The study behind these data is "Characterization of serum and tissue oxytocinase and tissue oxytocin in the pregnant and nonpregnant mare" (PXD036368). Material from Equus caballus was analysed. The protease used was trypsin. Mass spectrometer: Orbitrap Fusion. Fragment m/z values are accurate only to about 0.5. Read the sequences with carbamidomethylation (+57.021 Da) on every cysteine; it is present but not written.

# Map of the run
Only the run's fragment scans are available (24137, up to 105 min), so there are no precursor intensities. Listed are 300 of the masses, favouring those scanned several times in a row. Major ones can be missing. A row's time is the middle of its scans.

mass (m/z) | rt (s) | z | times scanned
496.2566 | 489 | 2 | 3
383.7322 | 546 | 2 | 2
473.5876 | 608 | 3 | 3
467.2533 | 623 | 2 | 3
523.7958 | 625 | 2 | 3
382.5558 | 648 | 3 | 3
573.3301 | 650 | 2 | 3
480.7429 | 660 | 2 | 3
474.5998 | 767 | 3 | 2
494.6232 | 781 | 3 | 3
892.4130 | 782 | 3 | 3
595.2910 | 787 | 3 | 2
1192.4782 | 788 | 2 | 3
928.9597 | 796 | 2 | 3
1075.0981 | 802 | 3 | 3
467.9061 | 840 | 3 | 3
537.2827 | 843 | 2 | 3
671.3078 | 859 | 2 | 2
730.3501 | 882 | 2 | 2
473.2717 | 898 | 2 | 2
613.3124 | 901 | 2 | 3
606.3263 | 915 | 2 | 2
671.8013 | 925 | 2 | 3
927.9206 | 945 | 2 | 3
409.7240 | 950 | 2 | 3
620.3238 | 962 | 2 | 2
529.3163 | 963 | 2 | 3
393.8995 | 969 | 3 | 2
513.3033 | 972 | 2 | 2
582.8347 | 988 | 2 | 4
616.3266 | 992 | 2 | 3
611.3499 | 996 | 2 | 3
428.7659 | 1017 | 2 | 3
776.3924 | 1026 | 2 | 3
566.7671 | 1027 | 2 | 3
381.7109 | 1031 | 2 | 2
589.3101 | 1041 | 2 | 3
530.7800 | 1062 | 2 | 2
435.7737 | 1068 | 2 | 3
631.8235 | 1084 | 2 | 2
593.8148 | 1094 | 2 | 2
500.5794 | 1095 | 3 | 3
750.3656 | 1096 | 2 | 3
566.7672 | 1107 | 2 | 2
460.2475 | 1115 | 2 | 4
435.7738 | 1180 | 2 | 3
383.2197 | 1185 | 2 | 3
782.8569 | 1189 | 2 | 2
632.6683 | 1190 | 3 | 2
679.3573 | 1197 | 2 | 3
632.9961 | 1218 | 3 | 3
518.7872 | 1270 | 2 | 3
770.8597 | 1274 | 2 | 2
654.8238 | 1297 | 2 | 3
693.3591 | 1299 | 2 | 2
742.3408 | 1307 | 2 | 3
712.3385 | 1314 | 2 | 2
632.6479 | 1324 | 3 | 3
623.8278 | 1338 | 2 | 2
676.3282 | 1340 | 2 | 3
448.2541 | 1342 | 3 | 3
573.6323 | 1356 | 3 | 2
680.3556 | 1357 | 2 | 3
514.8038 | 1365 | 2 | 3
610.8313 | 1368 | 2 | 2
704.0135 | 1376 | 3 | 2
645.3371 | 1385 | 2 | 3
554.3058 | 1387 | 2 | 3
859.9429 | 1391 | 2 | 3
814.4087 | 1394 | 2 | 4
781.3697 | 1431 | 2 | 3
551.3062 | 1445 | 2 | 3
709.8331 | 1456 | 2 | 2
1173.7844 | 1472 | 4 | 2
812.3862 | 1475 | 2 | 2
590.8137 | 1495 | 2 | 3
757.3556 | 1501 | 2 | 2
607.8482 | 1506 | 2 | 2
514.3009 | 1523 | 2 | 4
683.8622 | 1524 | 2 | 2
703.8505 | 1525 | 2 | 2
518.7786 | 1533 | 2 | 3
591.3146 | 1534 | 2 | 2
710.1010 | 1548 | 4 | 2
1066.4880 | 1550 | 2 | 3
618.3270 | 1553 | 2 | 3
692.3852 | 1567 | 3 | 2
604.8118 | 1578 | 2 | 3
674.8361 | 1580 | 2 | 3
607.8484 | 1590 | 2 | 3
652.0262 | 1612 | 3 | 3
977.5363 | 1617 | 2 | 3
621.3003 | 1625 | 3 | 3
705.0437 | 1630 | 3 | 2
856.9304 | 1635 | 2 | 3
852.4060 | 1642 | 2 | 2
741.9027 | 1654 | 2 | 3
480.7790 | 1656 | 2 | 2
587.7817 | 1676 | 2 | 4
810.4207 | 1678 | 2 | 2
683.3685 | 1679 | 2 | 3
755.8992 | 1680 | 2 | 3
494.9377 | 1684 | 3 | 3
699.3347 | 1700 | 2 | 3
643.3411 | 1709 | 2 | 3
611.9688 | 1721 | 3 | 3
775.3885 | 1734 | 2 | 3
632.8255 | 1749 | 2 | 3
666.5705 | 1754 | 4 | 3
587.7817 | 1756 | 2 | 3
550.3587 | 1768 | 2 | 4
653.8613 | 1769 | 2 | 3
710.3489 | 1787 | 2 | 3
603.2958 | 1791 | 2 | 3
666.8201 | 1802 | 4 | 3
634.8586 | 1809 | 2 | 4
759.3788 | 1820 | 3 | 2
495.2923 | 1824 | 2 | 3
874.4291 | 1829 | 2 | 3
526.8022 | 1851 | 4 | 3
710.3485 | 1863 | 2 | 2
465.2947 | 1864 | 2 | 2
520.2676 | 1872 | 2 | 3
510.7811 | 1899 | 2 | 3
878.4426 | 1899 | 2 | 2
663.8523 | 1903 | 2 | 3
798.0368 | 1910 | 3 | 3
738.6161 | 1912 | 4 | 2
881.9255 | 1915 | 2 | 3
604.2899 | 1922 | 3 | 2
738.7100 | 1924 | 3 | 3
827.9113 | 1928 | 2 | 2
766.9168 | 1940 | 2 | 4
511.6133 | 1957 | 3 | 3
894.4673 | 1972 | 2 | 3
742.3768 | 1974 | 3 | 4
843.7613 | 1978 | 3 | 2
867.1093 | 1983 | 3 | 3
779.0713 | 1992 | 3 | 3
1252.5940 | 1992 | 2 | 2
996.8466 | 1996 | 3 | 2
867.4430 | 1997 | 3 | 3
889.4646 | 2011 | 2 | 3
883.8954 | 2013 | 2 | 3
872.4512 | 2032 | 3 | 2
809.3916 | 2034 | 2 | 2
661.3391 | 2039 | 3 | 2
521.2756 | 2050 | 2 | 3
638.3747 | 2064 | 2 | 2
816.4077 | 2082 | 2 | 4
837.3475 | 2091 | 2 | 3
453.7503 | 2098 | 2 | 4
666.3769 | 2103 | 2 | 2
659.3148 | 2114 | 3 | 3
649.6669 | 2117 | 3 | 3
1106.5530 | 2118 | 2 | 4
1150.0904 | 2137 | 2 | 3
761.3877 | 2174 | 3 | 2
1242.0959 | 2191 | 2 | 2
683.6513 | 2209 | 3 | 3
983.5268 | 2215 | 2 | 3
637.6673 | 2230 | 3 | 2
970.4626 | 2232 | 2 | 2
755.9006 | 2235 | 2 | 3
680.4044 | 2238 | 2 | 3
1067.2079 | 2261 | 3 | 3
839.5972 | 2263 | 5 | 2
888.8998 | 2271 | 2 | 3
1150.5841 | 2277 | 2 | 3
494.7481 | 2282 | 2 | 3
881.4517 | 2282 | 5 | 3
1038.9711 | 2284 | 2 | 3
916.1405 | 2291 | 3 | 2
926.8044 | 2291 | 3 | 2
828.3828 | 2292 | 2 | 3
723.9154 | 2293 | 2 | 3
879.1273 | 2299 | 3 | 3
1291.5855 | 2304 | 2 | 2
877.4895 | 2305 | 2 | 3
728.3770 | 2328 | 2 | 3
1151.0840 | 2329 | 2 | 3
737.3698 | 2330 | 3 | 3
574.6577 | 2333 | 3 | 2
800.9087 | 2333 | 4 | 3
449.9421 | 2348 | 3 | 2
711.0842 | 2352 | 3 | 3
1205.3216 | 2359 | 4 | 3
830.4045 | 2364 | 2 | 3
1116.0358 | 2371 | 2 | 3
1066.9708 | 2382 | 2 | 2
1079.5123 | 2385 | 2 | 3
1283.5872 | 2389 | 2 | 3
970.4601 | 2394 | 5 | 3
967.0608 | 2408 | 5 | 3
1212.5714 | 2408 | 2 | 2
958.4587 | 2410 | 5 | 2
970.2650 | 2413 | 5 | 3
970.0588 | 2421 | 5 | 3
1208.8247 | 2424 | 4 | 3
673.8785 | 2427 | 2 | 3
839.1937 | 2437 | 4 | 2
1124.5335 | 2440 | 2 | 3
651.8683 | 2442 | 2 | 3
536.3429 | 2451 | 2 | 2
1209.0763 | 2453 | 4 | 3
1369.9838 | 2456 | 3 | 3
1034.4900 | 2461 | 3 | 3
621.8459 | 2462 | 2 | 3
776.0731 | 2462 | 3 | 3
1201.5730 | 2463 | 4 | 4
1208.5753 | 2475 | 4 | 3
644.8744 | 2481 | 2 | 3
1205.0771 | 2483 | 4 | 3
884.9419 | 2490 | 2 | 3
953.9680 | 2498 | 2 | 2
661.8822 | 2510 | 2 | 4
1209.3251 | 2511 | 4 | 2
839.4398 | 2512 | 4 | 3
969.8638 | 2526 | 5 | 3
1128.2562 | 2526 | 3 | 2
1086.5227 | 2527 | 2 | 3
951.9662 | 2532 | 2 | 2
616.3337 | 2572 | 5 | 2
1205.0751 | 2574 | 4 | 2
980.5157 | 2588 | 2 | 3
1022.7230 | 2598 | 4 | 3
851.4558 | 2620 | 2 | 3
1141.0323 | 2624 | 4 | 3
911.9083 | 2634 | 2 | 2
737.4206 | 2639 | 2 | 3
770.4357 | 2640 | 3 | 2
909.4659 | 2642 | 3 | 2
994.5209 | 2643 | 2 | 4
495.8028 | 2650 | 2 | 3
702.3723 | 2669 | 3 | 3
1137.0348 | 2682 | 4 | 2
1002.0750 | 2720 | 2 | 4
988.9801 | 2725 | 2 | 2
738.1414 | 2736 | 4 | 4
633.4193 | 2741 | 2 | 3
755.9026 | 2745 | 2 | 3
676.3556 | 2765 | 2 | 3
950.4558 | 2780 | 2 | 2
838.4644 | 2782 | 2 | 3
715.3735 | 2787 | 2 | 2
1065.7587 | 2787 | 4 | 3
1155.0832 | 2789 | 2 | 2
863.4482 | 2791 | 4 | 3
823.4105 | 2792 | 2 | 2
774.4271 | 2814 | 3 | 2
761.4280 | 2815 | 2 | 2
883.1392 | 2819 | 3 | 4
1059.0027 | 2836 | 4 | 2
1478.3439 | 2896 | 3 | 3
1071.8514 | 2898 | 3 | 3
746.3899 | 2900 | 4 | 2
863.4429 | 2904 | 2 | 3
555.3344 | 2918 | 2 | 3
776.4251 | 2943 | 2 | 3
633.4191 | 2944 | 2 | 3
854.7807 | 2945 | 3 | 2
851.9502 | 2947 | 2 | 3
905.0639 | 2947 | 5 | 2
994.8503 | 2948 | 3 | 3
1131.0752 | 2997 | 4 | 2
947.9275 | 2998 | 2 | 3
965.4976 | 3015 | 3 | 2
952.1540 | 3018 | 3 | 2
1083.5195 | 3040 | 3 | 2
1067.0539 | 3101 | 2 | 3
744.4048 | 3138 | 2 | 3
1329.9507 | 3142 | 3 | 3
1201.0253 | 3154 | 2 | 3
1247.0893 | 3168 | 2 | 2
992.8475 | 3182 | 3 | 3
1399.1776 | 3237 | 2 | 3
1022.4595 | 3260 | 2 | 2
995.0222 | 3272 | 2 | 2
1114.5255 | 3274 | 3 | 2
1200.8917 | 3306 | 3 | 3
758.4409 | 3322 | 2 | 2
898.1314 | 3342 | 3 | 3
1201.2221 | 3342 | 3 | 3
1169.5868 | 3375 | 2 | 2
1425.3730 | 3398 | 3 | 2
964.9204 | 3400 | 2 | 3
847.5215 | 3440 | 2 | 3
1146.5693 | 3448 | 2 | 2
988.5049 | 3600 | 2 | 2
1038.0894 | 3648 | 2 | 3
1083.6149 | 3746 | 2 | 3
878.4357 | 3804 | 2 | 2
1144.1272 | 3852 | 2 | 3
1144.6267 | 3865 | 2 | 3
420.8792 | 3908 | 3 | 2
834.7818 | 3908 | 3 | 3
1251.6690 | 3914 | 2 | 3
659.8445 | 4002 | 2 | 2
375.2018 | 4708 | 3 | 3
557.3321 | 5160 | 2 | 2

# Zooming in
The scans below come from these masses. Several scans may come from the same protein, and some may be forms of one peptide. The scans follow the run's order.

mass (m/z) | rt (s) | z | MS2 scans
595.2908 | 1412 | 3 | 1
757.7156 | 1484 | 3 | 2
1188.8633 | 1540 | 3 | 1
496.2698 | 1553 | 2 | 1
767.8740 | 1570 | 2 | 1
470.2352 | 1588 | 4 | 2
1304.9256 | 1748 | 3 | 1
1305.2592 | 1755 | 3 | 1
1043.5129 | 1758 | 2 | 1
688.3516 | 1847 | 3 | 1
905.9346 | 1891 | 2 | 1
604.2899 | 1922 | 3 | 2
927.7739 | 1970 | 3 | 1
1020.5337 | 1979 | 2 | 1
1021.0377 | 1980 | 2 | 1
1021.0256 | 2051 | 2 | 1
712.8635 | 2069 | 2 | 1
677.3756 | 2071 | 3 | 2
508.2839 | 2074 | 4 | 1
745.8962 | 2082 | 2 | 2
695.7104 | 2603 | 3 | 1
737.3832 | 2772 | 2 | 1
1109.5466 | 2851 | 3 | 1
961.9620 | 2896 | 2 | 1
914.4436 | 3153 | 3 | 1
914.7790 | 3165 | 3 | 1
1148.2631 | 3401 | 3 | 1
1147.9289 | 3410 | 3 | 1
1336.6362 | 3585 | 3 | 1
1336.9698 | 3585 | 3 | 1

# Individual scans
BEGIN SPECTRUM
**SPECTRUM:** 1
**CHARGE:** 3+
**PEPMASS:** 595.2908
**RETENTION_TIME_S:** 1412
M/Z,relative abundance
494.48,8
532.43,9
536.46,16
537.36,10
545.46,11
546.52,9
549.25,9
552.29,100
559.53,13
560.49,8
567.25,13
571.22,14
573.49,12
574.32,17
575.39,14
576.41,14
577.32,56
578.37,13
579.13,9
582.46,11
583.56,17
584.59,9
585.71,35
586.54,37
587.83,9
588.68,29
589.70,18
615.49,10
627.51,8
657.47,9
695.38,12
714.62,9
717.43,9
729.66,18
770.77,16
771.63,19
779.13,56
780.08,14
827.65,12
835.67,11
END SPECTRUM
Assigned peaks: 567.25 y4, 695.38 y5 +Q, 835.67 y13 2+, 545.46 b9 2+
Best candidate: NRLDYQISVQNM[Oxidation]MR
Confidence in the match: doubtful, 35%
Lower-ranked matches: NRLDYQISVQNMM[Oxidation]R [doubtful, 25%]
The fragments leave the site open.

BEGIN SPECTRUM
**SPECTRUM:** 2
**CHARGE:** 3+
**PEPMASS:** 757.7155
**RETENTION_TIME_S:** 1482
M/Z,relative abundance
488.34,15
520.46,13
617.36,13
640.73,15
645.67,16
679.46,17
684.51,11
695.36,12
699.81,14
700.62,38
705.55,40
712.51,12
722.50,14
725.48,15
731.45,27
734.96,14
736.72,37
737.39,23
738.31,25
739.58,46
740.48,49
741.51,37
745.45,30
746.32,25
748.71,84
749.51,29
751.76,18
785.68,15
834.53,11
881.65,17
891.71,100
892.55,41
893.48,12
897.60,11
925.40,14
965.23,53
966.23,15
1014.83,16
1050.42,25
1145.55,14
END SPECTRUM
Assigned peaks: 881.65 y8, 785.68 y14 2+, 891.71 y16 2+ +PD, 965.23 y17 2+ +M[Oxidation], 1014.83 y18 2+ +V, 1050.42 y19 2+ +A, 700.62 y19 3+, 739.58 b14 2+, 751.76 parent-H2O 3+
Best candidate: ATAVM[Oxidation]PDGQFKDISLADYKGK
Confidence in the match: fairly confident, 90%
Lower-ranked matches: none in contention

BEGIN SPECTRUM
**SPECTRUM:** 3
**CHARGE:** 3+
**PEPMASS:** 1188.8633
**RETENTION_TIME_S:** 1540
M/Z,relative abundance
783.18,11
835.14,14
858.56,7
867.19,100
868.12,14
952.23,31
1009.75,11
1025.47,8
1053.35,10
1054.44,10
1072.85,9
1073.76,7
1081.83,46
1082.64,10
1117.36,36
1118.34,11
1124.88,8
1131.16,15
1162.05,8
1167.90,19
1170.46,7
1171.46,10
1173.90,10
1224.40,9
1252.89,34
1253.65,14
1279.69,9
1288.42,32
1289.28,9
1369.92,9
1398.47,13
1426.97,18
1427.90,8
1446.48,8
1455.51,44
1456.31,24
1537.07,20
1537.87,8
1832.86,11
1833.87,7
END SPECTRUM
Assigned peaks: 867.19 y15 2+, 952.23 y17 2+ +GL, 1009.75 y18 2+ +D, 1053.35 y19 2+ +S, 1081.83 y20 2+ +G, 1117.36 y21 2+ +A, 1173.90 y22 2+ +L, 1224.40 y23 2+ +T, 1252.89 y24 2+ +G, 1288.42 y25 2+ +A, 1369.92 y26 2+ +Y, 1398.47 y27 2+ +G, 1426.97 y28 2+ +G, 1455.51 y29 2+ +G, 1537.07 y30 2+ +Y, 1131.16 y34 3+, 1832.86 b21, 1279.69 b28 2+, 783.18 y13 2+ or y22 3+, 1833.87 b21 M+1
Best candidate: SSSSGSYGGGYAGTLAGSDGLPAGNEKETM[Oxidation]QNLNDR
Confidence in the match: fairly confident, 85%
Lower-ranked matches: SSSSGSYGGGYAGTLAGSDGLP[Oxidation]AGNEKETMQNLNDR [doubtful, 5%]
The fragments leave the site open.

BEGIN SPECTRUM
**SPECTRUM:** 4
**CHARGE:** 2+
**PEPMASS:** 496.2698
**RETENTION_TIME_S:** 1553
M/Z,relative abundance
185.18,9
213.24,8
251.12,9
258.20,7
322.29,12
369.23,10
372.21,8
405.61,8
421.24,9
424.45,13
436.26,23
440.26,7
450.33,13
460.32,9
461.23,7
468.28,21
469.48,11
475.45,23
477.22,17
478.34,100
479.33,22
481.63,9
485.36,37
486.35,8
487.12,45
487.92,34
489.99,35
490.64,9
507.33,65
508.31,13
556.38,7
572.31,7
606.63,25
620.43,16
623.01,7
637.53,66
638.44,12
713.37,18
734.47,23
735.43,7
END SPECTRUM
Assigned peaks: 322.29 y2 +FR, 436.26 y3 +N, 507.33 y4 +A, 620.43 y5 +I, 734.47 y6 +N, 424.45 y7 2+ +L, 258.20 b3 +SGL, 372.21 b4 +N, 485.36 b5 +I, 556.38 b6 +A, 468.28 b5-NH3, 487.12 parent-H2O 2+, 486.35 b5 M+1, 508.31 y4 M+1, 735.43 y6 M+1
Best candidate: SGLNIANFR
Confidence in the match: confident, 99%
Lower-ranked matches: none in contention

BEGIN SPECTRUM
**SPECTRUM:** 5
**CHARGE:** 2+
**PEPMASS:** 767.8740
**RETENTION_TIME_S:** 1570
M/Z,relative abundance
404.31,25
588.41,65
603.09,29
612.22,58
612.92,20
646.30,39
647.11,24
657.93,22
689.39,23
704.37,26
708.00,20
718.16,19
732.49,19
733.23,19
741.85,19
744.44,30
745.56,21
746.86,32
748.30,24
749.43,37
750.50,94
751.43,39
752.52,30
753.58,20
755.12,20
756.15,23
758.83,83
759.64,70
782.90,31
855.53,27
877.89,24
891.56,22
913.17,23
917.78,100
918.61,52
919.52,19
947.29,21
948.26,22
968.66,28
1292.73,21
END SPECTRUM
Assigned peaks: 404.31 y3 +QEK, 588.41 y5 +AI, 744.44 y7 +GV, 891.56 y8 +F, 1292.73 y12, 947.29 b9, 758.83 parent-H2O 2+
Best candidate: IEDGNDFGVAIQEK
Confidence in the match: fairly confident, 90%
Lower-ranked matches: none in contention

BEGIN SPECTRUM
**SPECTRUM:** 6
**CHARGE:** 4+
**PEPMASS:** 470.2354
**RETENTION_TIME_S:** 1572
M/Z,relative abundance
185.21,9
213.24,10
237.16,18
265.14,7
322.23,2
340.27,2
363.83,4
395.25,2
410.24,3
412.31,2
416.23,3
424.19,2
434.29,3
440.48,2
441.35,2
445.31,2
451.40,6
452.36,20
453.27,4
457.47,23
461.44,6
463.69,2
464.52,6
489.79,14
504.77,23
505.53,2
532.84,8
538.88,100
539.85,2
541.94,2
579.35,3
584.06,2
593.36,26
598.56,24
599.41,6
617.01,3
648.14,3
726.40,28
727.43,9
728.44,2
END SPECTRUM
Assigned peaks: 461.44 y7 2+, 598.56 b12 2+, 648.14 b13 2+ +V
Best candidate: GDAVAKASKETHVMDYR
Confidence in the match: fairly confident, 90%
Lower-ranked matches: none in contention

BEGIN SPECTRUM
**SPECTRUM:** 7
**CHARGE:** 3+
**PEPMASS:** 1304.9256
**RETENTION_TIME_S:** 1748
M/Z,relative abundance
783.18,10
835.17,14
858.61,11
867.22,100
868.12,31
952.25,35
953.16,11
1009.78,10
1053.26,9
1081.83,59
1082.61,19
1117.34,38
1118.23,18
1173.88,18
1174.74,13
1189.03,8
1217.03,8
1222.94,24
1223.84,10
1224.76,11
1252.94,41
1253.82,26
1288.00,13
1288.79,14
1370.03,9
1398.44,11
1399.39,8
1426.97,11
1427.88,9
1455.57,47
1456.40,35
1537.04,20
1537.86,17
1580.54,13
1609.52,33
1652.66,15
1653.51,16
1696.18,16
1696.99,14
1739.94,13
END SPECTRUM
Assigned peaks: 1224.76 y23 2+, 1252.94 y24 2+ +G, 1288.79 y25 2+ +A, 1370.03 y26 2+ +Y, 1398.44 y27 2+ +G, 1426.97 y28 2+ +G, 1455.57 y29 2+ +G, 1537.04 y30 2+ +Y, 1580.54 y31 2+ +S, 1609.52 y32 2+ +G, 1652.66 y33 2+ +S, 1696.18 y34 2+ +S, 1739.94 y35 2+ +S, 1222.94 y37 3+ +TS, 783.18 y22 3+ or y13 2+, 867.22 b19-H2O 2+ or y15 2+, 952.25 y28 3+ or y17 2+, 1081.83 y20 2+ or b24-H2O 2+, 1117.34 b12 or y21 2+
Best candidate: FVTSSSSGSYGGGYAGTLAGSDGLPAGNEKETM[Oxidation]QN[Deamidated]LNDR
Confidence in the match: doubtful, 30%
Lower-ranked matches: FVTSSSSGSYGGGYAGTLAGSDGLPAGN[Deamidated]EKETM[Oxidation]QNLNDR [doubtful, 25%]; FVTSSSSGSYGGGYAGTLAGSDGLPAGNEKETM[Oxidation]QNLN[Deamidated]DR [doubtful, 25%]; FVTSSSSGSYGGGYAGTLAGSDGLPAGNEKETM[Oxidation]Q[Deamidated]NLNDR [doubtful, 5%]

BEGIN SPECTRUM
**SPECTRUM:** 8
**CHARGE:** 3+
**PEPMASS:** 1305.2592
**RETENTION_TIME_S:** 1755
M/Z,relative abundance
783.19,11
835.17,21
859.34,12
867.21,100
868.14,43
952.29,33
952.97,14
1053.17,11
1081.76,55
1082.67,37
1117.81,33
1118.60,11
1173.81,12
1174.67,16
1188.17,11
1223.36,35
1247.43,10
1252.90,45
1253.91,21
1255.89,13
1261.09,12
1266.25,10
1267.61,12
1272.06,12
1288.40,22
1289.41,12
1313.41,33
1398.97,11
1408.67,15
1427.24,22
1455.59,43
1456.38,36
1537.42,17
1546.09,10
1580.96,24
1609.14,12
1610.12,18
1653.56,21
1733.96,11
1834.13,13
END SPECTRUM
Assigned peaks: 1733.96 y15, 1117.81 y21 2+, 1252.90 y24 2+ +GTL, 1398.97 y27 2+ +GYA, 1427.24 y28 2+ +G, 1455.59 y29 2+ +G, 1537.42 y30 2+ +Y, 1580.96 y31 2+ +S, 1834.13 y37 2+, 1223.36 y37 3+, 1408.67 b15, 867.21 b19-H2O 2+, 1081.76 b24-H2O 2+ or y20 2+, 1174.67 b13 or b26 2+
Best candidate: FVTSSSSGSYGGGYAGTLAGSDGLPAGN[Deamidated]EKETM[Oxidation]QNLNDR at M+1
Confidence in the match: doubtful, 30%
Lower-ranked matches: FVTSSSSGSYGGGYAGTLAGSDGLPAGNEKETM[Oxidation]QN[Deamidated]LNDR at M+1 [doubtful, 30%]; FVTSSSSGSYGGGYAGTLAGSDGLPAGNEKETM[Oxidation]QNLN[Deamidated]DR at M+1 [doubtful, 25%]; FVTSSSSGSYGGGYAGTLAGSDGLPAGNEKETM[Oxidation]Q[Deamidated]NLNDR at M+1 [doubtful, 5%]

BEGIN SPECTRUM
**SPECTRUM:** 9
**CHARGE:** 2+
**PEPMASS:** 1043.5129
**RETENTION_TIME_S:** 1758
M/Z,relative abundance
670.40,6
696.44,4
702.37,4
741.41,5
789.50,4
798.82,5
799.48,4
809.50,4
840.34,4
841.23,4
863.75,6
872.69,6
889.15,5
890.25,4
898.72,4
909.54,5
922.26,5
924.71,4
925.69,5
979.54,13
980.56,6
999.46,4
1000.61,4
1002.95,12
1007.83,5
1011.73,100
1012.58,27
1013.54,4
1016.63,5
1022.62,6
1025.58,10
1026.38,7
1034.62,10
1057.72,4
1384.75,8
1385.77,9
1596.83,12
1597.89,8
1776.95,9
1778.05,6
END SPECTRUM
Against scan 2, the neutral mass is about 185.11 Da lighter. Shifted by that mass, divided by the ion's charge: that scan's y8 to 696.44 (y6 here), y17 2+ to 872.69 (y15 2+ here), y18 2+ to 922.26 (y16 2+ here).
Assigned peaks: 696.44 y6, 809.50 y7 +I, 924.71 y8 +D, 1384.75 y12, 1596.83 y14 +PD, 872.69 y15 2+ +M[Oxidation], 922.26 y16 2+ +V, 702.37 b7, 1776.95 b17, 741.41 b8-H2O, 1016.63 b10-H2O, 1597.89 y14 M+1, 1778.05 b17 M+1
Best candidate: ATAVM[Oxidation]PDGQFKDISLADYK
Confidence in the match: confident, 99%
Lower-ranked matches: none in contention

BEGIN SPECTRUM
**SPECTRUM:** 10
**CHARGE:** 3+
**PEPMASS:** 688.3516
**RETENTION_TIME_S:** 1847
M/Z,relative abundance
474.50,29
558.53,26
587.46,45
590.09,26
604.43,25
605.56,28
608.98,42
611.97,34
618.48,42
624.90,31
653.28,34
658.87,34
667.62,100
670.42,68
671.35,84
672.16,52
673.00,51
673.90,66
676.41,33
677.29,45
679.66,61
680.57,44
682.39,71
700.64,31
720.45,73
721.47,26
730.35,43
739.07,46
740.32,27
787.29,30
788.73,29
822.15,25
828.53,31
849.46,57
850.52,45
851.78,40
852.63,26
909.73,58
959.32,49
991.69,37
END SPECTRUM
Assigned peaks: 474.50 y4, 587.46 y5 +L, 700.64 y6 +L, 828.53 y7 +Q, 991.69 y8 +Y, 624.90 y10 2+ +QE, 618.48 b10 2+, 739.07 b12 2+ +QL, 851.78 b14 2+ +LL, 909.73 b15 2+ +D, 959.32 b16 2+ +V
Best candidate: ADTERQNQEYQLLLDVK
Confidence in the match: confident, 99%
Lower-ranked matches: none in contention

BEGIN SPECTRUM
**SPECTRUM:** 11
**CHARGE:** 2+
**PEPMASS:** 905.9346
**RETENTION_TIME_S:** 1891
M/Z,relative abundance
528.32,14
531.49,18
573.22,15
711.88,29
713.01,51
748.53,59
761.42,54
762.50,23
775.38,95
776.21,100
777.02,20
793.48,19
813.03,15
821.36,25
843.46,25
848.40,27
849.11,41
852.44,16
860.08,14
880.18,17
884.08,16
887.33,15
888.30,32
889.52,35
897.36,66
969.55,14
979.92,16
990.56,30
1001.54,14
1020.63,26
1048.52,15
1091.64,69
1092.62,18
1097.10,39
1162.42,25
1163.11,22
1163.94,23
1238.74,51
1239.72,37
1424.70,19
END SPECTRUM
Assigned peaks: 531.49 y4, 761.42 y6 +TE, 889.52 y7 +K, 990.56 y8 +T, 1091.64 y9 +T, 1238.74 y10 +F, 1424.70 y11 +W, 713.01 y11 2+, 748.53 y12 2+ +A, 813.03 y13 2+ +E, 848.40 y14 2+ +A, 573.22 b5, 821.36 b7 +FT, 897.36 parent-H2O 2+, 762.50 y6 M+1, 1092.62 y9 M+1, 1239.72 y10 M+1
Best candidate: DAEAWFTTKTEELNR
Confidence in the match: confident, 99%
Lower-ranked matches: none in contention

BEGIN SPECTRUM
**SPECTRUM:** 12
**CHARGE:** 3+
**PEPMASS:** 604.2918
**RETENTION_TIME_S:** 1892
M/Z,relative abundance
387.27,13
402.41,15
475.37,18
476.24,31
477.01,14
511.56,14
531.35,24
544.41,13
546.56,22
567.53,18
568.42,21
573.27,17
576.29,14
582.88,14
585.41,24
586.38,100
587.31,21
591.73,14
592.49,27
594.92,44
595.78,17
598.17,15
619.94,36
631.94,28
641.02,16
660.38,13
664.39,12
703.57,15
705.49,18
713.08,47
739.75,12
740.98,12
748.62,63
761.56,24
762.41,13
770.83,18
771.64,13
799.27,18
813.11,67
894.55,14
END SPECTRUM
The same neutral mass as scan 11, in a different charge state and at about the same time. Recurring here: scan 11's b5, y4, y6, y11 2+, y12 2+ and y13 2+.
Assigned peaks: 402.41 y3 +LNR, 531.35 y4 +E, 660.38 y5 +E, 761.56 y6 +T, 546.56 y9 2+ +TTK, 619.94 y10 2+ +F, 713.08 y11 2+ +W, 748.62 y12 2+ +A, 813.11 y13 2+ +E, 387.27 b4, 573.27 b5 +W, 576.29 b10 2+, 641.02 b11 2+ +E, 705.49 b12 2+ +E, 567.53 b10-H2O 2+, 762.41 y6 M+1
Best candidate: DAEAWFTTKTEELNR
Confidence in the match: confident, 99%
Lower-ranked matches: none in contention

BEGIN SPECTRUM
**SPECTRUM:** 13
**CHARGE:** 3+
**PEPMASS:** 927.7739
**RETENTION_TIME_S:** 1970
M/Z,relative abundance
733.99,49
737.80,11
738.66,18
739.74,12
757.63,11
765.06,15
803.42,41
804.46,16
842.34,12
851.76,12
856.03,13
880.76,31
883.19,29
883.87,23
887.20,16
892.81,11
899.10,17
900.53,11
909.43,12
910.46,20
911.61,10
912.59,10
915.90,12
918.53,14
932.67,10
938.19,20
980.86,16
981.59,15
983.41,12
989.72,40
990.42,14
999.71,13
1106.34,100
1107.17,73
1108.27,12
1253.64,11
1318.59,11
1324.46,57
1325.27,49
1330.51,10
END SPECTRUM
Assigned peaks: 1253.64 y10, 1324.46 y11 +A, 910.46 b8-H2O, 911.61 b8-H2O M+1, 1325.27 y11 M+1
Best candidate: AYHEQLSVAEITNACFEPTNQMVK at M+1
Confidence in the match: tentative, 50%
Lower-ranked matches: none in contention

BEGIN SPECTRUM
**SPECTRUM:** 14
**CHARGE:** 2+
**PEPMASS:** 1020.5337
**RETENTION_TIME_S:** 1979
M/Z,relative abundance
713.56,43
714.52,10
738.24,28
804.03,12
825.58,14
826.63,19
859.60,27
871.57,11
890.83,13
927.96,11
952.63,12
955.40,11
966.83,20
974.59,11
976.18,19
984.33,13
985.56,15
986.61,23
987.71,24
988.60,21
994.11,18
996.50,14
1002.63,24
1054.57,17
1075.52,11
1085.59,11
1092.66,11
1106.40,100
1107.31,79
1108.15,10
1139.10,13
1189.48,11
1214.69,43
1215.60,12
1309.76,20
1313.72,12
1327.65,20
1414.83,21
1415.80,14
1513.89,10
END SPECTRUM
Assigned peaks: 713.56 y7, 871.57 y9 +SA, 986.61 y10 +D, 1085.59 y11 +V, 1214.69 y12 +E, 1313.72 y13 +V, 1414.83 y14 +T, 1513.89 y15 +V, 826.63 b9, 955.40 b10 +E, 1054.57 b11 +V, 1327.65 b14 +DSA, 1309.76 b14-H2O, 714.52 y7 M+1, 1215.60 y12 M+1, 1415.80 y14 M+1
Best candidate: GQVGGQVTVEVDSAPGIDLAK
Confidence in the match: fairly confident, 90%
Lower-ranked matches: none in contention

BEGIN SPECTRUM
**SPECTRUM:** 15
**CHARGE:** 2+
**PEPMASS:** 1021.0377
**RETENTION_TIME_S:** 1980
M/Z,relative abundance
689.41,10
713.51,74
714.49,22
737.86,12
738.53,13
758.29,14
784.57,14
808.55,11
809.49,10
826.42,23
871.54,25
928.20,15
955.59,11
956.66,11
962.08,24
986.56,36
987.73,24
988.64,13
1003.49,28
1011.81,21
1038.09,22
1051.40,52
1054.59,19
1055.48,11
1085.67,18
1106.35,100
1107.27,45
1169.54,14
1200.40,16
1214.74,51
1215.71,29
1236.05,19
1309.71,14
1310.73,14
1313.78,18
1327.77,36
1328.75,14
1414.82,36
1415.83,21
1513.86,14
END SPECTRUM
Assigned peaks: 713.51 y7, 784.57 y8 +A, 871.54 y9 +S, 986.56 y10 +D, 1085.67 y11 +V, 1214.74 y12 +E, 1313.78 y13 +V, 1414.82 y14 +T, 1513.86 y15 +V, 928.20 y19 2+, 826.42 b9, 955.59 b10 +E, 1054.59 b11 +V, 1169.54 b12 +D, 1327.77 b14 +SA, 808.55 b9-H2O, 1309.71 b14-H2O, 1310.73 b14-NH3, 1011.81 parent-H2O 2+, 714.49 y7 M+1, 987.73 y10 M+1, 1055.48 b11 M+1, 1215.71 y12 M+1, 1328.75 b14 M+1, 1415.83 y14 M+1
Best candidate: GQVGGQVTVEVDSAPGIDLAK at M+1
Confidence in the match: confident, 99%
Lower-ranked matches: none in contention

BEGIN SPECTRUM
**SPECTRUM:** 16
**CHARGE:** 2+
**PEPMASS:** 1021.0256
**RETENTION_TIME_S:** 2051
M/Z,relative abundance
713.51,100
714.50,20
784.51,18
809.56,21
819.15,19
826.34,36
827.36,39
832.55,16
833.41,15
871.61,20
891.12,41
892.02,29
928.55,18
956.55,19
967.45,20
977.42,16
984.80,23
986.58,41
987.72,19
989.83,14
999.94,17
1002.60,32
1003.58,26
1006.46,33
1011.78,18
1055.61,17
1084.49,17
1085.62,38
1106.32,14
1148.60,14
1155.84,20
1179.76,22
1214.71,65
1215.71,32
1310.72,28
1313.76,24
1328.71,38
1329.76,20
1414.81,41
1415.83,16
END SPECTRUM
Compared with scan 14, this peptide measures about 0.98 Da heavier. Shared peaks include scan 14's y7, y9, y10, y11, y12, y13 and y14.
Assigned peaks: 713.51 y7, 784.51 y8 +A, 871.61 y9 +S, 986.58 y10 +D, 1085.62 y11 +V, 1214.71 y12 +E, 1313.76 y13 +V, 1414.81 y14 +T, 827.36 b9, 956.55 b10 +E, 1055.61 b11 +V, 1328.71 b14 +DSA, 809.56 b9-H2O, 1310.72 b14-H2O, 928.55 y19 2+ or a10, 714.50 y7 M+1, 987.72 y10 M+1, 1215.71 y12 M+1, 1329.76 b14 M+1, 1415.83 y14 M+1
Best candidate: GQVGGQ[Deamidated]VTVEVDSAPGIDLAK
Confidence in the match: leaning, 75%
Lower-ranked matches: GQ[Deamidated]VGGQVTVEVDSAPGIDLAK [doubtful, 10%]
The fragments leave the site open.

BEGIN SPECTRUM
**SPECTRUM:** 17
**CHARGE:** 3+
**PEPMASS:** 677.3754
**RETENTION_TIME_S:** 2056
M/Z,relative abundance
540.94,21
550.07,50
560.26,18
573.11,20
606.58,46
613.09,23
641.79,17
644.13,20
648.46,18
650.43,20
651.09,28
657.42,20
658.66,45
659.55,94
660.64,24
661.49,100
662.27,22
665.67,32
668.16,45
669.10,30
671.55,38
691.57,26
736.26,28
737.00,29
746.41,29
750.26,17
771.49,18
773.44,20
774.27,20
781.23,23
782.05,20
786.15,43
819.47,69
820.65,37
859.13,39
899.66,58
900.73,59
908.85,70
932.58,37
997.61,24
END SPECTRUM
Assigned peaks: 691.57 y6, 819.47 y8 +GA, 932.58 y9 +L, 908.85 y16 2+, 550.07 b9 2+, 606.58 b10 2+ +L, 540.94 b9-H2O 2+, 671.55 parent-H2O 3+, 820.65 y8 M+1
Best candidate: TIEELRDKILGATIENSK
Confidence in the match: tentative, 60%
Lower-ranked matches: none in contention

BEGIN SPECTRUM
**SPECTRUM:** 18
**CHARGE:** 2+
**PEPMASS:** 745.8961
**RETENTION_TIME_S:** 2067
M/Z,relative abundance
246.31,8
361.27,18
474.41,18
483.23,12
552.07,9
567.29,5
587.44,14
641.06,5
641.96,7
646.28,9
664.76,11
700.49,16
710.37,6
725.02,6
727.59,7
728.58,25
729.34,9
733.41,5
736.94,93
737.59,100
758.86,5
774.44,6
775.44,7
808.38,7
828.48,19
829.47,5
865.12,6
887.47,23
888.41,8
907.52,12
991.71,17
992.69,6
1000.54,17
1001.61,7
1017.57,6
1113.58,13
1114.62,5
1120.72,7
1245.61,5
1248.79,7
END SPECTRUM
Compared with scan 10, this peptide measures about 572.26 Da lighter. Shared peaks include scan 10's y4, y5, y6, y7 and y8.
Assigned peaks: 246.31 y2 +VK, 361.27 y3 +D, 474.41 y4 +L, 587.44 y5 +L, 700.49 y6 +L, 828.48 y7 +Q, 991.71 y8 +Y, 1120.72 y9 +E, 1248.79 y10 +Q, 1017.57 b8, 1245.61 b10 +LD, 552.07 y9-H2O 2+, 483.23 b4-NH3, 646.28 b5-NH3, 774.44 b6-NH3, 887.47 b7-NH3, 1000.54 b8-NH3, 1113.58 b9-NH3, 736.94 parent-H2O 2+, 829.47 y7 M+1, 888.41 b7-NH3 M+1, 992.69 y8 M+1, 1001.61 b8-NH3 M+1, 1114.62 b9-NH3 M+1
Best candidate: QNQEYQLLLDVK
Confidence in the match: confident, 99%
Lower-ranked matches: none in contention

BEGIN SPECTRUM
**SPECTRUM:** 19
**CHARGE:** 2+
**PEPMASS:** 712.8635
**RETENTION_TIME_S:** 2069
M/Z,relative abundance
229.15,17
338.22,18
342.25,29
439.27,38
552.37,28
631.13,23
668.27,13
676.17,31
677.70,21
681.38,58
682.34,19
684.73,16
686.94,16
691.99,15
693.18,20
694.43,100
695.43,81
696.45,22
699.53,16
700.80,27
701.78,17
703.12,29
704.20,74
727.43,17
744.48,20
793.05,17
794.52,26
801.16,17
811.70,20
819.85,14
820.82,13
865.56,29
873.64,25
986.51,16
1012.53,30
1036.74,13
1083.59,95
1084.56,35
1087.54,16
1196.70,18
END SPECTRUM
Assigned peaks: 338.22 y2 +YR, 439.27 y3 +T, 552.37 y4 +L, 681.38 y5 +E, 794.52 y6 +L, 865.56 y7 +A, 1012.53 y8 +M[Oxidation], 1083.59 y9 +A, 1196.70 y10 +I, 229.15 b2 +NN, 342.25 b3 +I, 744.48 b7, 986.51 b9 +EL, 1087.54 b10 +T, 727.43 b7-NH3, 704.20 parent-H2O 2+, 682.34 y5 M+1, 1084.56 y9 M+1
Best candidate: NNIAM[Oxidation]ALELTYR
Confidence in the match: confident, 99%
Lower-ranked matches: none in contention

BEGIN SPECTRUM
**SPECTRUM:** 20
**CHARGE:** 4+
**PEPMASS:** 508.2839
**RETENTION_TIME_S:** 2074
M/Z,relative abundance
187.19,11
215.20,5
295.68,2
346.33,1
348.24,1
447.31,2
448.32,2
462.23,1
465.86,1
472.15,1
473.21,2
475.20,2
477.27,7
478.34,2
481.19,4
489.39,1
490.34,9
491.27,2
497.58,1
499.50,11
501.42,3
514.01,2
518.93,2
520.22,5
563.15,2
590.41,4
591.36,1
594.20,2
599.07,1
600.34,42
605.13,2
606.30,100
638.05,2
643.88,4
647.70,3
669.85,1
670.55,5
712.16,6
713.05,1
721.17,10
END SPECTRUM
Assigned peaks: 477.27 y4, 590.41 y5 +I, 295.68 y5 2+, 215.20 b2 +TI, 670.55 b12 2+, 721.17 b13 2+ +T, 187.19 a2, 606.30 b10 2+ or y16 3+, 478.34 y4 M+1, 591.36 y5 M+1
Best candidate: TIEELRDKILGATIENSK
Confidence in the match: confident, 99%
Lower-ranked matches: none in contention

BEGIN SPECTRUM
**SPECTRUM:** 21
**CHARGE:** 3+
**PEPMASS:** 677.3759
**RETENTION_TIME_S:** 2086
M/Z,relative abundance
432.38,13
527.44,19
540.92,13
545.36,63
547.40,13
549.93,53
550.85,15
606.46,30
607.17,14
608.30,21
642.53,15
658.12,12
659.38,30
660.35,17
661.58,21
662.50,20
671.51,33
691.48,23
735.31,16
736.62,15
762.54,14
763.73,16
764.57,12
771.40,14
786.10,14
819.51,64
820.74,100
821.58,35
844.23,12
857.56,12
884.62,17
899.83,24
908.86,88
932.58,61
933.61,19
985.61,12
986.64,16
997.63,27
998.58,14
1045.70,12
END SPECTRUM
Assigned peaks: 691.48 y6, 762.54 y7 +A, 819.51 y8 +G, 932.58 y9 +L, 1045.70 y10 +I, 844.23 y15 2+, 908.86 y16 2+ +E, 857.56 b7, 985.61 b8 +K, 549.93 b9 2+ +I, 540.92 b9-H2O 2+, 661.58 b12-H2O 2+, 606.46 b10 2+ or y16 3+, 671.51 parent-H2O 3+, 933.61 y9 M+1
Best candidate: TIEELRDKILGATIENSK
Confidence in the match: fairly confident, 90%
Lower-ranked matches: none in contention

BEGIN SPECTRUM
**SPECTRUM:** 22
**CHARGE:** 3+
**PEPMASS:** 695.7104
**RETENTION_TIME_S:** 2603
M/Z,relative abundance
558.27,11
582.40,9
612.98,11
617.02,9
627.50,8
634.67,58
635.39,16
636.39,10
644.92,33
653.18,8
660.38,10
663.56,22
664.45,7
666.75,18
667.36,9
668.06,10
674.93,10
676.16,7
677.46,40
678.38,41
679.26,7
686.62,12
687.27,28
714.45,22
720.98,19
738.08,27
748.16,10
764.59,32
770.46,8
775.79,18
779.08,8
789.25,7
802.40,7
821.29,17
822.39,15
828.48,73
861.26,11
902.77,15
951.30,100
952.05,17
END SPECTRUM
Assigned peaks: 677.46 y13 2+, 720.98 y14 2+ +S, 764.59 y15 2+ +S, 821.29 y16 2+ +I, 902.77 y17 2+ +Y, 951.30 y18 2+ +P, 558.27 b5, 627.50 b6-H2O, 634.67 y18 3+ or b12-H2O 2+
Best candidate: SPPYISSPVPFLGHAIAFGK
Confidence in the match: fairly confident, 90%
Lower-ranked matches: none in contention

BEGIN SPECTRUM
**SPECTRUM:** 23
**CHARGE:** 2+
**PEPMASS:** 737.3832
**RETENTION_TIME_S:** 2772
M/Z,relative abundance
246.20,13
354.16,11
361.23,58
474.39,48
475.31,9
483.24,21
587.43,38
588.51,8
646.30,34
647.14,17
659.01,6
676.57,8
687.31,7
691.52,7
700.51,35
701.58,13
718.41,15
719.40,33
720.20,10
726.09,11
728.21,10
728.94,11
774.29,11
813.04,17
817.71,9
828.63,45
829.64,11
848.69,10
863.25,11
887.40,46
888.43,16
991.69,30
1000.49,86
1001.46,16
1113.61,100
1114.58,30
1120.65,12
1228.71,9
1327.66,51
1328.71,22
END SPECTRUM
Relative to scan 18, this peptide measures about 17.03 Da lighter. Recurring here: that scan's y2, y3, y4, y5, y6, y7, y8 and y9. Moved by the same mass: that scan's b8 to 1000.49, b10 to 1228.71.
Assigned peaks: 246.20 y2 +VK, 361.23 y3 +D, 474.39 y4 +L, 587.43 y5 +L, 700.51 y6 +L, 828.63 y7 +Q, 991.69 y8 +Y, 1120.65 y9 +E, 354.16 b3 +[Gln->pyro-Glu]-QNQ, 483.24 b4 +E, 646.30 b5 +Y, 774.29 b6 +Q, 887.40 b7 +L, 1000.49 b8 +L, 1113.61 b9 +L, 1228.71 b10 +D, 1327.66 b11 +V, 728.21 parent-H2O 2+, 475.31 y4 M+1, 588.51 y5 M+1, 647.14 b5 M+1, 701.58 y6 M+1, 829.64 y7 M+1, 888.43 b7 M+1, 1001.46 b8 M+1, 1114.58 b9 M+1, 1328.71 b11 M+1
Best candidate: [Gln->pyro-Glu]-QNQEYQLLLDVK
Confidence in the match: confident, 99%
Lower-ranked matches: none in contention

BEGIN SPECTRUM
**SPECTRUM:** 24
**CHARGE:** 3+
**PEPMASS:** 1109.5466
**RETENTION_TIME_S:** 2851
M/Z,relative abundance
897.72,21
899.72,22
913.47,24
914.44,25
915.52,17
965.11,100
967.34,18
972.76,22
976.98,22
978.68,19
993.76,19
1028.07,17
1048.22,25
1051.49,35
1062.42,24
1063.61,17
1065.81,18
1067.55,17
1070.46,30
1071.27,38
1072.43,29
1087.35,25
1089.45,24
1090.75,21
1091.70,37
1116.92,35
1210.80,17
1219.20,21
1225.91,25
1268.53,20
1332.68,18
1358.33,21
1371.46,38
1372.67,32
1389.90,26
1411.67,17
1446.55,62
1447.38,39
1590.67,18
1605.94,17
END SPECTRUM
Assigned peaks: none
Best candidate: no confident match

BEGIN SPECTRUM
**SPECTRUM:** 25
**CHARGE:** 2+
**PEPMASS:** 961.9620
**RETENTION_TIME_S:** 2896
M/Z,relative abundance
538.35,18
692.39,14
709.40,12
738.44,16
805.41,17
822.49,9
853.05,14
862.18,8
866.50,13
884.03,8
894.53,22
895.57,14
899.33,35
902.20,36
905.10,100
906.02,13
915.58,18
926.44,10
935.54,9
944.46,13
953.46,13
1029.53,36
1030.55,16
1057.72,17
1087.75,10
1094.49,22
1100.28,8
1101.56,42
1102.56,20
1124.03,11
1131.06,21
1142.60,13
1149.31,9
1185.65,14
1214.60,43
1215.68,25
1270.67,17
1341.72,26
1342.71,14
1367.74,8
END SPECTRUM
Assigned peaks: 915.58 y7, 1101.56 y9 +GE, 1214.60 y10 +L, 853.05 y14 2+, 926.44 y15 2+ +F, 709.40 b6, 822.49 b7 +L, 692.39 b6-NH3, 805.41 b7-NH3, 1102.56 y9 M+1, 1215.68 y10 M+1
Best candidate: AFYNNVLGEYEEFVTK
Confidence in the match: fairly confident, 90%
Lower-ranked matches: none in contention

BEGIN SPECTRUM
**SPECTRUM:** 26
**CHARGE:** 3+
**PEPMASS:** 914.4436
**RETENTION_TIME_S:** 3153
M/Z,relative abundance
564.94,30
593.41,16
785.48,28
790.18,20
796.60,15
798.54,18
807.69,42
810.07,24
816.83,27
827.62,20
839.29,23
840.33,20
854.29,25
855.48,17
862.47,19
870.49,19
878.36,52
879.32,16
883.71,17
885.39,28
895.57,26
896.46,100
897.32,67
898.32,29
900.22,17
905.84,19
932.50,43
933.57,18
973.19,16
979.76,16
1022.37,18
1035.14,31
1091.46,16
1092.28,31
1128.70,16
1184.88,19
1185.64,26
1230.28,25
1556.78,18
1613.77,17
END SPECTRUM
Assigned peaks: 785.48 y7, 932.50 y8 +F, 1128.70 y10 +PV, 564.94 y10 2+, 1185.64 y11 +G, 593.41 y11 2+, 796.60 y14 2+ +DKY, 878.36 y15 2+ +Y, 1035.14 y18 2+ +ENA, 1091.46 y19 2+ +L, 1556.78 b13, 1613.77 b14 +G, 807.69 b14 2+, 905.84 b16 2+ +PV, 1022.37 b18 2+ +FS, 798.54 b14-H2O 2+, 896.46 b16-H2O 2+, 933.57 y8 M+1
Best candidate: SPVEFLENAYDKYGPVFSFTM[Oxidation]VGK
Confidence in the match: fairly confident, 90%
Lower-ranked matches: none in contention

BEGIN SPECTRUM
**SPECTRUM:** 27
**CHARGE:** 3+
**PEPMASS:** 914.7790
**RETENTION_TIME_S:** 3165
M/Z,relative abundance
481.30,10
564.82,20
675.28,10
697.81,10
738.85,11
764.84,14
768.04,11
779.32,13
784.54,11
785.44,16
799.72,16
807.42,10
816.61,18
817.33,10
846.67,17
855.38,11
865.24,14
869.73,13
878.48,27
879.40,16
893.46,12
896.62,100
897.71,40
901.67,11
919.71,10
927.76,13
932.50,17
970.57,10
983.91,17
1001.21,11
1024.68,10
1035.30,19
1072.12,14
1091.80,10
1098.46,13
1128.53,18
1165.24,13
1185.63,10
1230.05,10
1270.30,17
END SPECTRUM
Assigned peaks: 785.44 y7, 932.50 y8 +F, 1128.53 y10 +PV, 564.82 y10 2+, 1185.63 y11 +G, 675.28 y12 2+ +Y, 738.85 y13 2+ +K, 1035.30 y18 2+, 1091.80 y19 2+ +L, 1165.24 y20 2+ +F, 1230.05 y21 2+ +E, 697.81 b12 2+, 779.32 b13 2+ +Y, 807.42 b14 2+ +G, 896.62 b16-H2O 2+
Best candidate: SPVEFLENAYDKYGPVFSFTM[Oxidation]VGK at M+1
Confidence in the match: fairly confident, 90%
Lower-ranked matches: none in contention

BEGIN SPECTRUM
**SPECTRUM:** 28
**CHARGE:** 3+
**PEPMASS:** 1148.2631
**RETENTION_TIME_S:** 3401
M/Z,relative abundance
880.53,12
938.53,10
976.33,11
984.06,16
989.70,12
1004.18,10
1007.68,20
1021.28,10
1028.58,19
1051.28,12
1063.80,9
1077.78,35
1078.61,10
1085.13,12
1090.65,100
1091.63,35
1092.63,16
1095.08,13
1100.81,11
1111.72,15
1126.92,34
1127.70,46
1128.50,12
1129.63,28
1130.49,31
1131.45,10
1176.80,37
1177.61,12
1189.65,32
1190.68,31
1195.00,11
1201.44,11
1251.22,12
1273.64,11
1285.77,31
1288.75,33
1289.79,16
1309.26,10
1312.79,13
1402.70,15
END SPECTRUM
Assigned peaks: 1090.65 y10, 1189.65 y11 +V, 1288.75 y12 +V, 1085.13 y21 2+, 880.53 b9, 1273.64 b12 +FM[Oxidation]V, 1402.70 b13 +E, 1077.78 b21 2+, 1126.92 b22 2+ +V, 1176.80 b23 2+ +V, 1091.63 y10 M+1, 1289.79 y12 M+1
Best candidate: ALQDPNVAAFM[Oxidation]VEPIQGEAGVVVPDLGYLTGVR at M+1
Confidence in the match: tentative, 55%
Lower-ranked matches: ALQDP[Oxidation]NVAAFMVEPIQGEAGVVVPDLGYLTGVR at M+1 [doubtful, 5%]
The fragments leave the site open.

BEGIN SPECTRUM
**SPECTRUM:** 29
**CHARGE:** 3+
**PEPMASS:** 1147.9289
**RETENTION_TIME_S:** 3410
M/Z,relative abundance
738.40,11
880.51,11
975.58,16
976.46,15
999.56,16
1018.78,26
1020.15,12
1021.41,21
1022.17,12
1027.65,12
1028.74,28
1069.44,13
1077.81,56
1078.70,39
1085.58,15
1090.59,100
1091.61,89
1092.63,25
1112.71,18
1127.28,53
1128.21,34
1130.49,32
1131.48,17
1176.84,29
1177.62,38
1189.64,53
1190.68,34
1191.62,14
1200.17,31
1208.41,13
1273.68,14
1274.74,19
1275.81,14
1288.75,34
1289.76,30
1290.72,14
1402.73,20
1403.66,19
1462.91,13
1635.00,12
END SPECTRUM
Assigned peaks: 1090.59 y10, 1189.64 y11 +V, 1288.75 y12 +V, 1085.58 y21 2+, 1208.41 y23 2+ +M[Oxidation]V, 738.40 b7, 880.51 b9 +AA, 1027.65 b10 +F, 1273.68 b12 +M[Oxidation]V, 1402.73 b13 +E, 1077.81 b21 2+, 1127.28 b22 2+ +V, 1176.84 b23 2+ +V, 975.58 y9-H2O, 999.56 b19 2+ or a10, 1190.68 y11 M+1, 1289.76 y12 M+1, 1403.66 b13 M+1
Best candidate: ALQDPNVAAFM[Oxidation]VEPIQGEAGVVVPDLGYLTGVR
Confidence in the match: fairly confident, 90%
Lower-ranked matches: none in contention

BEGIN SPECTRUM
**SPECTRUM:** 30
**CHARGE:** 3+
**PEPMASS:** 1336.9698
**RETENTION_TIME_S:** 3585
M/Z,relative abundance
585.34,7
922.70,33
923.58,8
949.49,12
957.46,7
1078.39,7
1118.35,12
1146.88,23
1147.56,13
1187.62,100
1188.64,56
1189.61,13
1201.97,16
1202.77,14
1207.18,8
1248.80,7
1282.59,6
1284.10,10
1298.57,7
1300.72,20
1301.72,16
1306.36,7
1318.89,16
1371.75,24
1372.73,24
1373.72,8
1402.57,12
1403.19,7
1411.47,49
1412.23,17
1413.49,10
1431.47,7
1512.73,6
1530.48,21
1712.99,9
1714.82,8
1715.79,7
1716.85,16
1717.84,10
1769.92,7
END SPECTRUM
Assigned peaks: 585.34 y5, 1187.62 y10, 1300.72 y11 +I, 922.70 y16 2+, 1118.35 y19 2+ +PFM[Oxidation], 1146.88 y20 2+ +G, 1248.80 y22 2+ +GF, 1306.36 y23 2+ +D, 1431.47 y25 2+ +SY, 1530.48 y27 2+ +PT, 949.49 b10, 1147.56 b12 +PT, 1512.73 b15 +SYD, 1716.85 b17 +GF, 1411.47 b27 2+, 1282.59 y11-H2O, 1188.64 y10 M+1, 1301.72 y11 M+1, 1717.84 b17 M+1
Best candidate: TLSAVSSSTDPTSYDGFGPFM[Oxidation]PGFEIIPYNDLPALER at M+1
Confidence in the match: leaning, 65%
Lower-ranked matches: TLSAVSSSTDPTSYDGFGPFMP[Oxidation]GFEIIPYNDLPALER at M+1 [doubtful, 15%]; TLSAVSSSTDPTSYDGFGP[Oxidation]FMPGFEIIPYNDLPALER at M+1 [doubtful, 10%]
The fragments leave the site open.

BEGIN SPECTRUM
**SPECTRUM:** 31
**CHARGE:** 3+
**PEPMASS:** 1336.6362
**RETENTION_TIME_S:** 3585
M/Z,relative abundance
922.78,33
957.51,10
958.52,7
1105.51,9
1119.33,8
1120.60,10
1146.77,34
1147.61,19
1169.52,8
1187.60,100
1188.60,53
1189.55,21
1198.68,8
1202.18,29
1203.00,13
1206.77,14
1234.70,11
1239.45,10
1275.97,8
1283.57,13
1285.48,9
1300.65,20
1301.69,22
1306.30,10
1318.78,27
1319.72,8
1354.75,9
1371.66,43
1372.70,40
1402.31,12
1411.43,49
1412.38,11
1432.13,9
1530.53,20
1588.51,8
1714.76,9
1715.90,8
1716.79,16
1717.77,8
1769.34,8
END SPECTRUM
Assigned peaks: 1187.60 y10, 1300.65 y11 +I, 922.78 y16 2+, 1146.77 y20 2+, 1306.30 y23 2+ +DGF, 1530.53 y27 2+, 1234.70 b13, 1716.79 b17, 1354.75 b26 2+, 1411.43 b27 2+ +I, 1169.52 y10-H2O, 1402.31 b27-H2O 2+, 1188.60 y10 M+1, 1717.77 b17 M+1
Best candidate: TLSAVSSSTDPTSYDGFGPFM[Oxidation]PGFEIIPYNDLPALER
Confidence in the match: tentative, 60%
Lower-ranked matches: none in contention

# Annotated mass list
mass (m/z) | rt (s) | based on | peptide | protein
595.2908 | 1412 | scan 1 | NRLDYQISVQNM[Oxidation]MR (only a guess) | ATP5PB, if the peptide is right
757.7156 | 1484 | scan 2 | ATAVM[Oxidation]PDGQFKDISLADYKGK | PRDX1
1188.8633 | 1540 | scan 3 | SSSSGSYGGGYAGTLAGSDGLPAGNEKETM[Oxidation]QNLNDR (site uncertain) | Keratin, type I cytoskeletal 19 (A0A3Q2L5E0) (or a close relative)
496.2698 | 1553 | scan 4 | SGLNIANFR | CYP51A1
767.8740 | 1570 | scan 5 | IEDGNDFGVAIQEK | PSME2
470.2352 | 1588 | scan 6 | GDAVAKASKETHVMDYR | PSME2
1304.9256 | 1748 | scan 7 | FVTSSSSGSYGGGYAGTLAGSDGLPAGNEKETM[Oxidation]QN[Deamidated]LNDR (uncertain) | Keratin, type I cytoskeletal 19 (A0A3Q2L5E0) (or a close relative)
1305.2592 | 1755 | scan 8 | FVTSSSSGSYGGGYAGTLAGSDGLPAGN[Deamidated]EKETM[Oxidation]QNLNDR at M+1 (uncertain) | Keratin, type I cytoskeletal 19 (A0A3Q2L5E0) (or a close relative)
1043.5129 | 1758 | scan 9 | ATAVM[Oxidation]PDGQFKDISLADYK | PRDX1
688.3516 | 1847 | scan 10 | ADTERQNQEYQLLLDVK | Keratin, type I cytoskeletal 19 (A0A3Q2L5E0) (or a close relative)
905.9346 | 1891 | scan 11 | DAEAWFTTKTEELNR | Keratin, type I cytoskeletal 19 (A0A3Q2L5E0) (or a close relative)
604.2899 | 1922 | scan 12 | DAEAWFTTKTEELNR | Keratin, type I cytoskeletal 19 (A0A3Q2L5E0) (or a close relative)
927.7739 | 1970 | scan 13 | AYHEQLSVAEITNACFEPTNQMVK at M+1 (uncertain) | a variant or close relative of TUBA1A, if the peptide is right
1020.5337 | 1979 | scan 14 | GQVGGQVTVEVDSAPGIDLAK | Keratin, type I cytoskeletal 19 (A0A3Q2L5E0) (or a close relative)
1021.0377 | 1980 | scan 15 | GQVGGQVTVEVDSAPGIDLAK at M+1 | Keratin, type I cytoskeletal 19 (A0A3Q2L5E0) (or a close relative)
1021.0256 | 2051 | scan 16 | GQVGGQ[Deamidated]VTVEVDSAPGIDLAK (site uncertain) | Keratin, type I cytoskeletal 19 (A0A3Q2L5E0) (or a close relative)
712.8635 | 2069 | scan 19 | NNIAM[Oxidation]ALELTYR | ATP5PB
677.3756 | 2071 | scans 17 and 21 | TIEELRDKILGATIENSK | Keratin, type I cytoskeletal 19 (A0A3Q2L5E0) (or a close relative)
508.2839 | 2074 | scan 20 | TIEELRDKILGATIENSK | Keratin, type I cytoskeletal 19 (A0A3Q2L5E0) (or a close relative)
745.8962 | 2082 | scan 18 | QNQEYQLLLDVK | Keratin, type I cytoskeletal 19 (A0A3Q2L5E0) (or a close relative)
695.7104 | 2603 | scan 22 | SPPYISSPVPFLGHAIAFGK | CYP51A1
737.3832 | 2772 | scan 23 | [Gln->pyro-Glu]-QNQEYQLLLDVK | Keratin, type I cytoskeletal 19 (A0A3Q2L5E0) (or a close relative)
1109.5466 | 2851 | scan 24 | unlabelled | -
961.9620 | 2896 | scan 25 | AFYNNVLGEYEEFVTK | OAT
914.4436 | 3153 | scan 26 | SPVEFLENAYDKYGPVFSFTM[Oxidation]VGK | CYP51A1
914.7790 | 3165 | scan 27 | SPVEFLENAYDKYGPVFSFTM[Oxidation]VGK at M+1 | CYP51A1
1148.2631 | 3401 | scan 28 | ALQDPNVAAFM[Oxidation]VEPIQGEAGVVVPDLGYLTGVR at M+1 (uncertain) | OAT, if the peptide is right
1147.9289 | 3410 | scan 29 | ALQDPNVAAFM[Oxidation]VEPIQGEAGVVVPDLGYLTGVR | OAT
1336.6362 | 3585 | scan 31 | TLSAVSSSTDPTSYDGFGPFM[Oxidation]PGFEIIPYNDLPALER (uncertain) | OAT, if the peptide is right
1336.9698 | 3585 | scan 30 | TLSAVSSSTDPTSYDGFGPFM[Oxidation]PGFEIIPYNDLPALER at M+1 (site uncertain) | OAT

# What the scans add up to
- Scans 2 and 9: 2 peptides of Peroxiredoxin-1 (PRDX1, F6S6J4). These scans cover residues 17-37 of its 199 residues.
- Scans 3, 7, 8, 10, 11, 12, 14, 15, 16, 18, 20, 21 and 23: 7 peptides of Keratin, type I cytoskeletal 19 (A0A3Q2L5E0). These scans cover residues 52-90, 133-150, 227-247, 266-280 and 354-370 of its 400 residues. Scan 17 may belong here too.
- Scans 4, 22, 26 and 27: 3 peptides of Lanosterol 14-alpha demethylase (CYP51A1, A0A3Q2I212). These scans cover residues 136-179 and 237-245 of its 579 residues.
- Scans 5 and 6: 2 peptides of Proteasome activator complex subunit 2 (PSME2, A0A5F5PV20). These scans cover residues 121-134 and 161-177 of its 228 residues.
- Scans 25, 29 and 30: 3 peptides of Ornithine aminotransferase (OAT, A0A3Q2LQ87). These scans cover residues 114-129 and 181-250 of its 439 residues. Scans 28 and 31 may belong here too.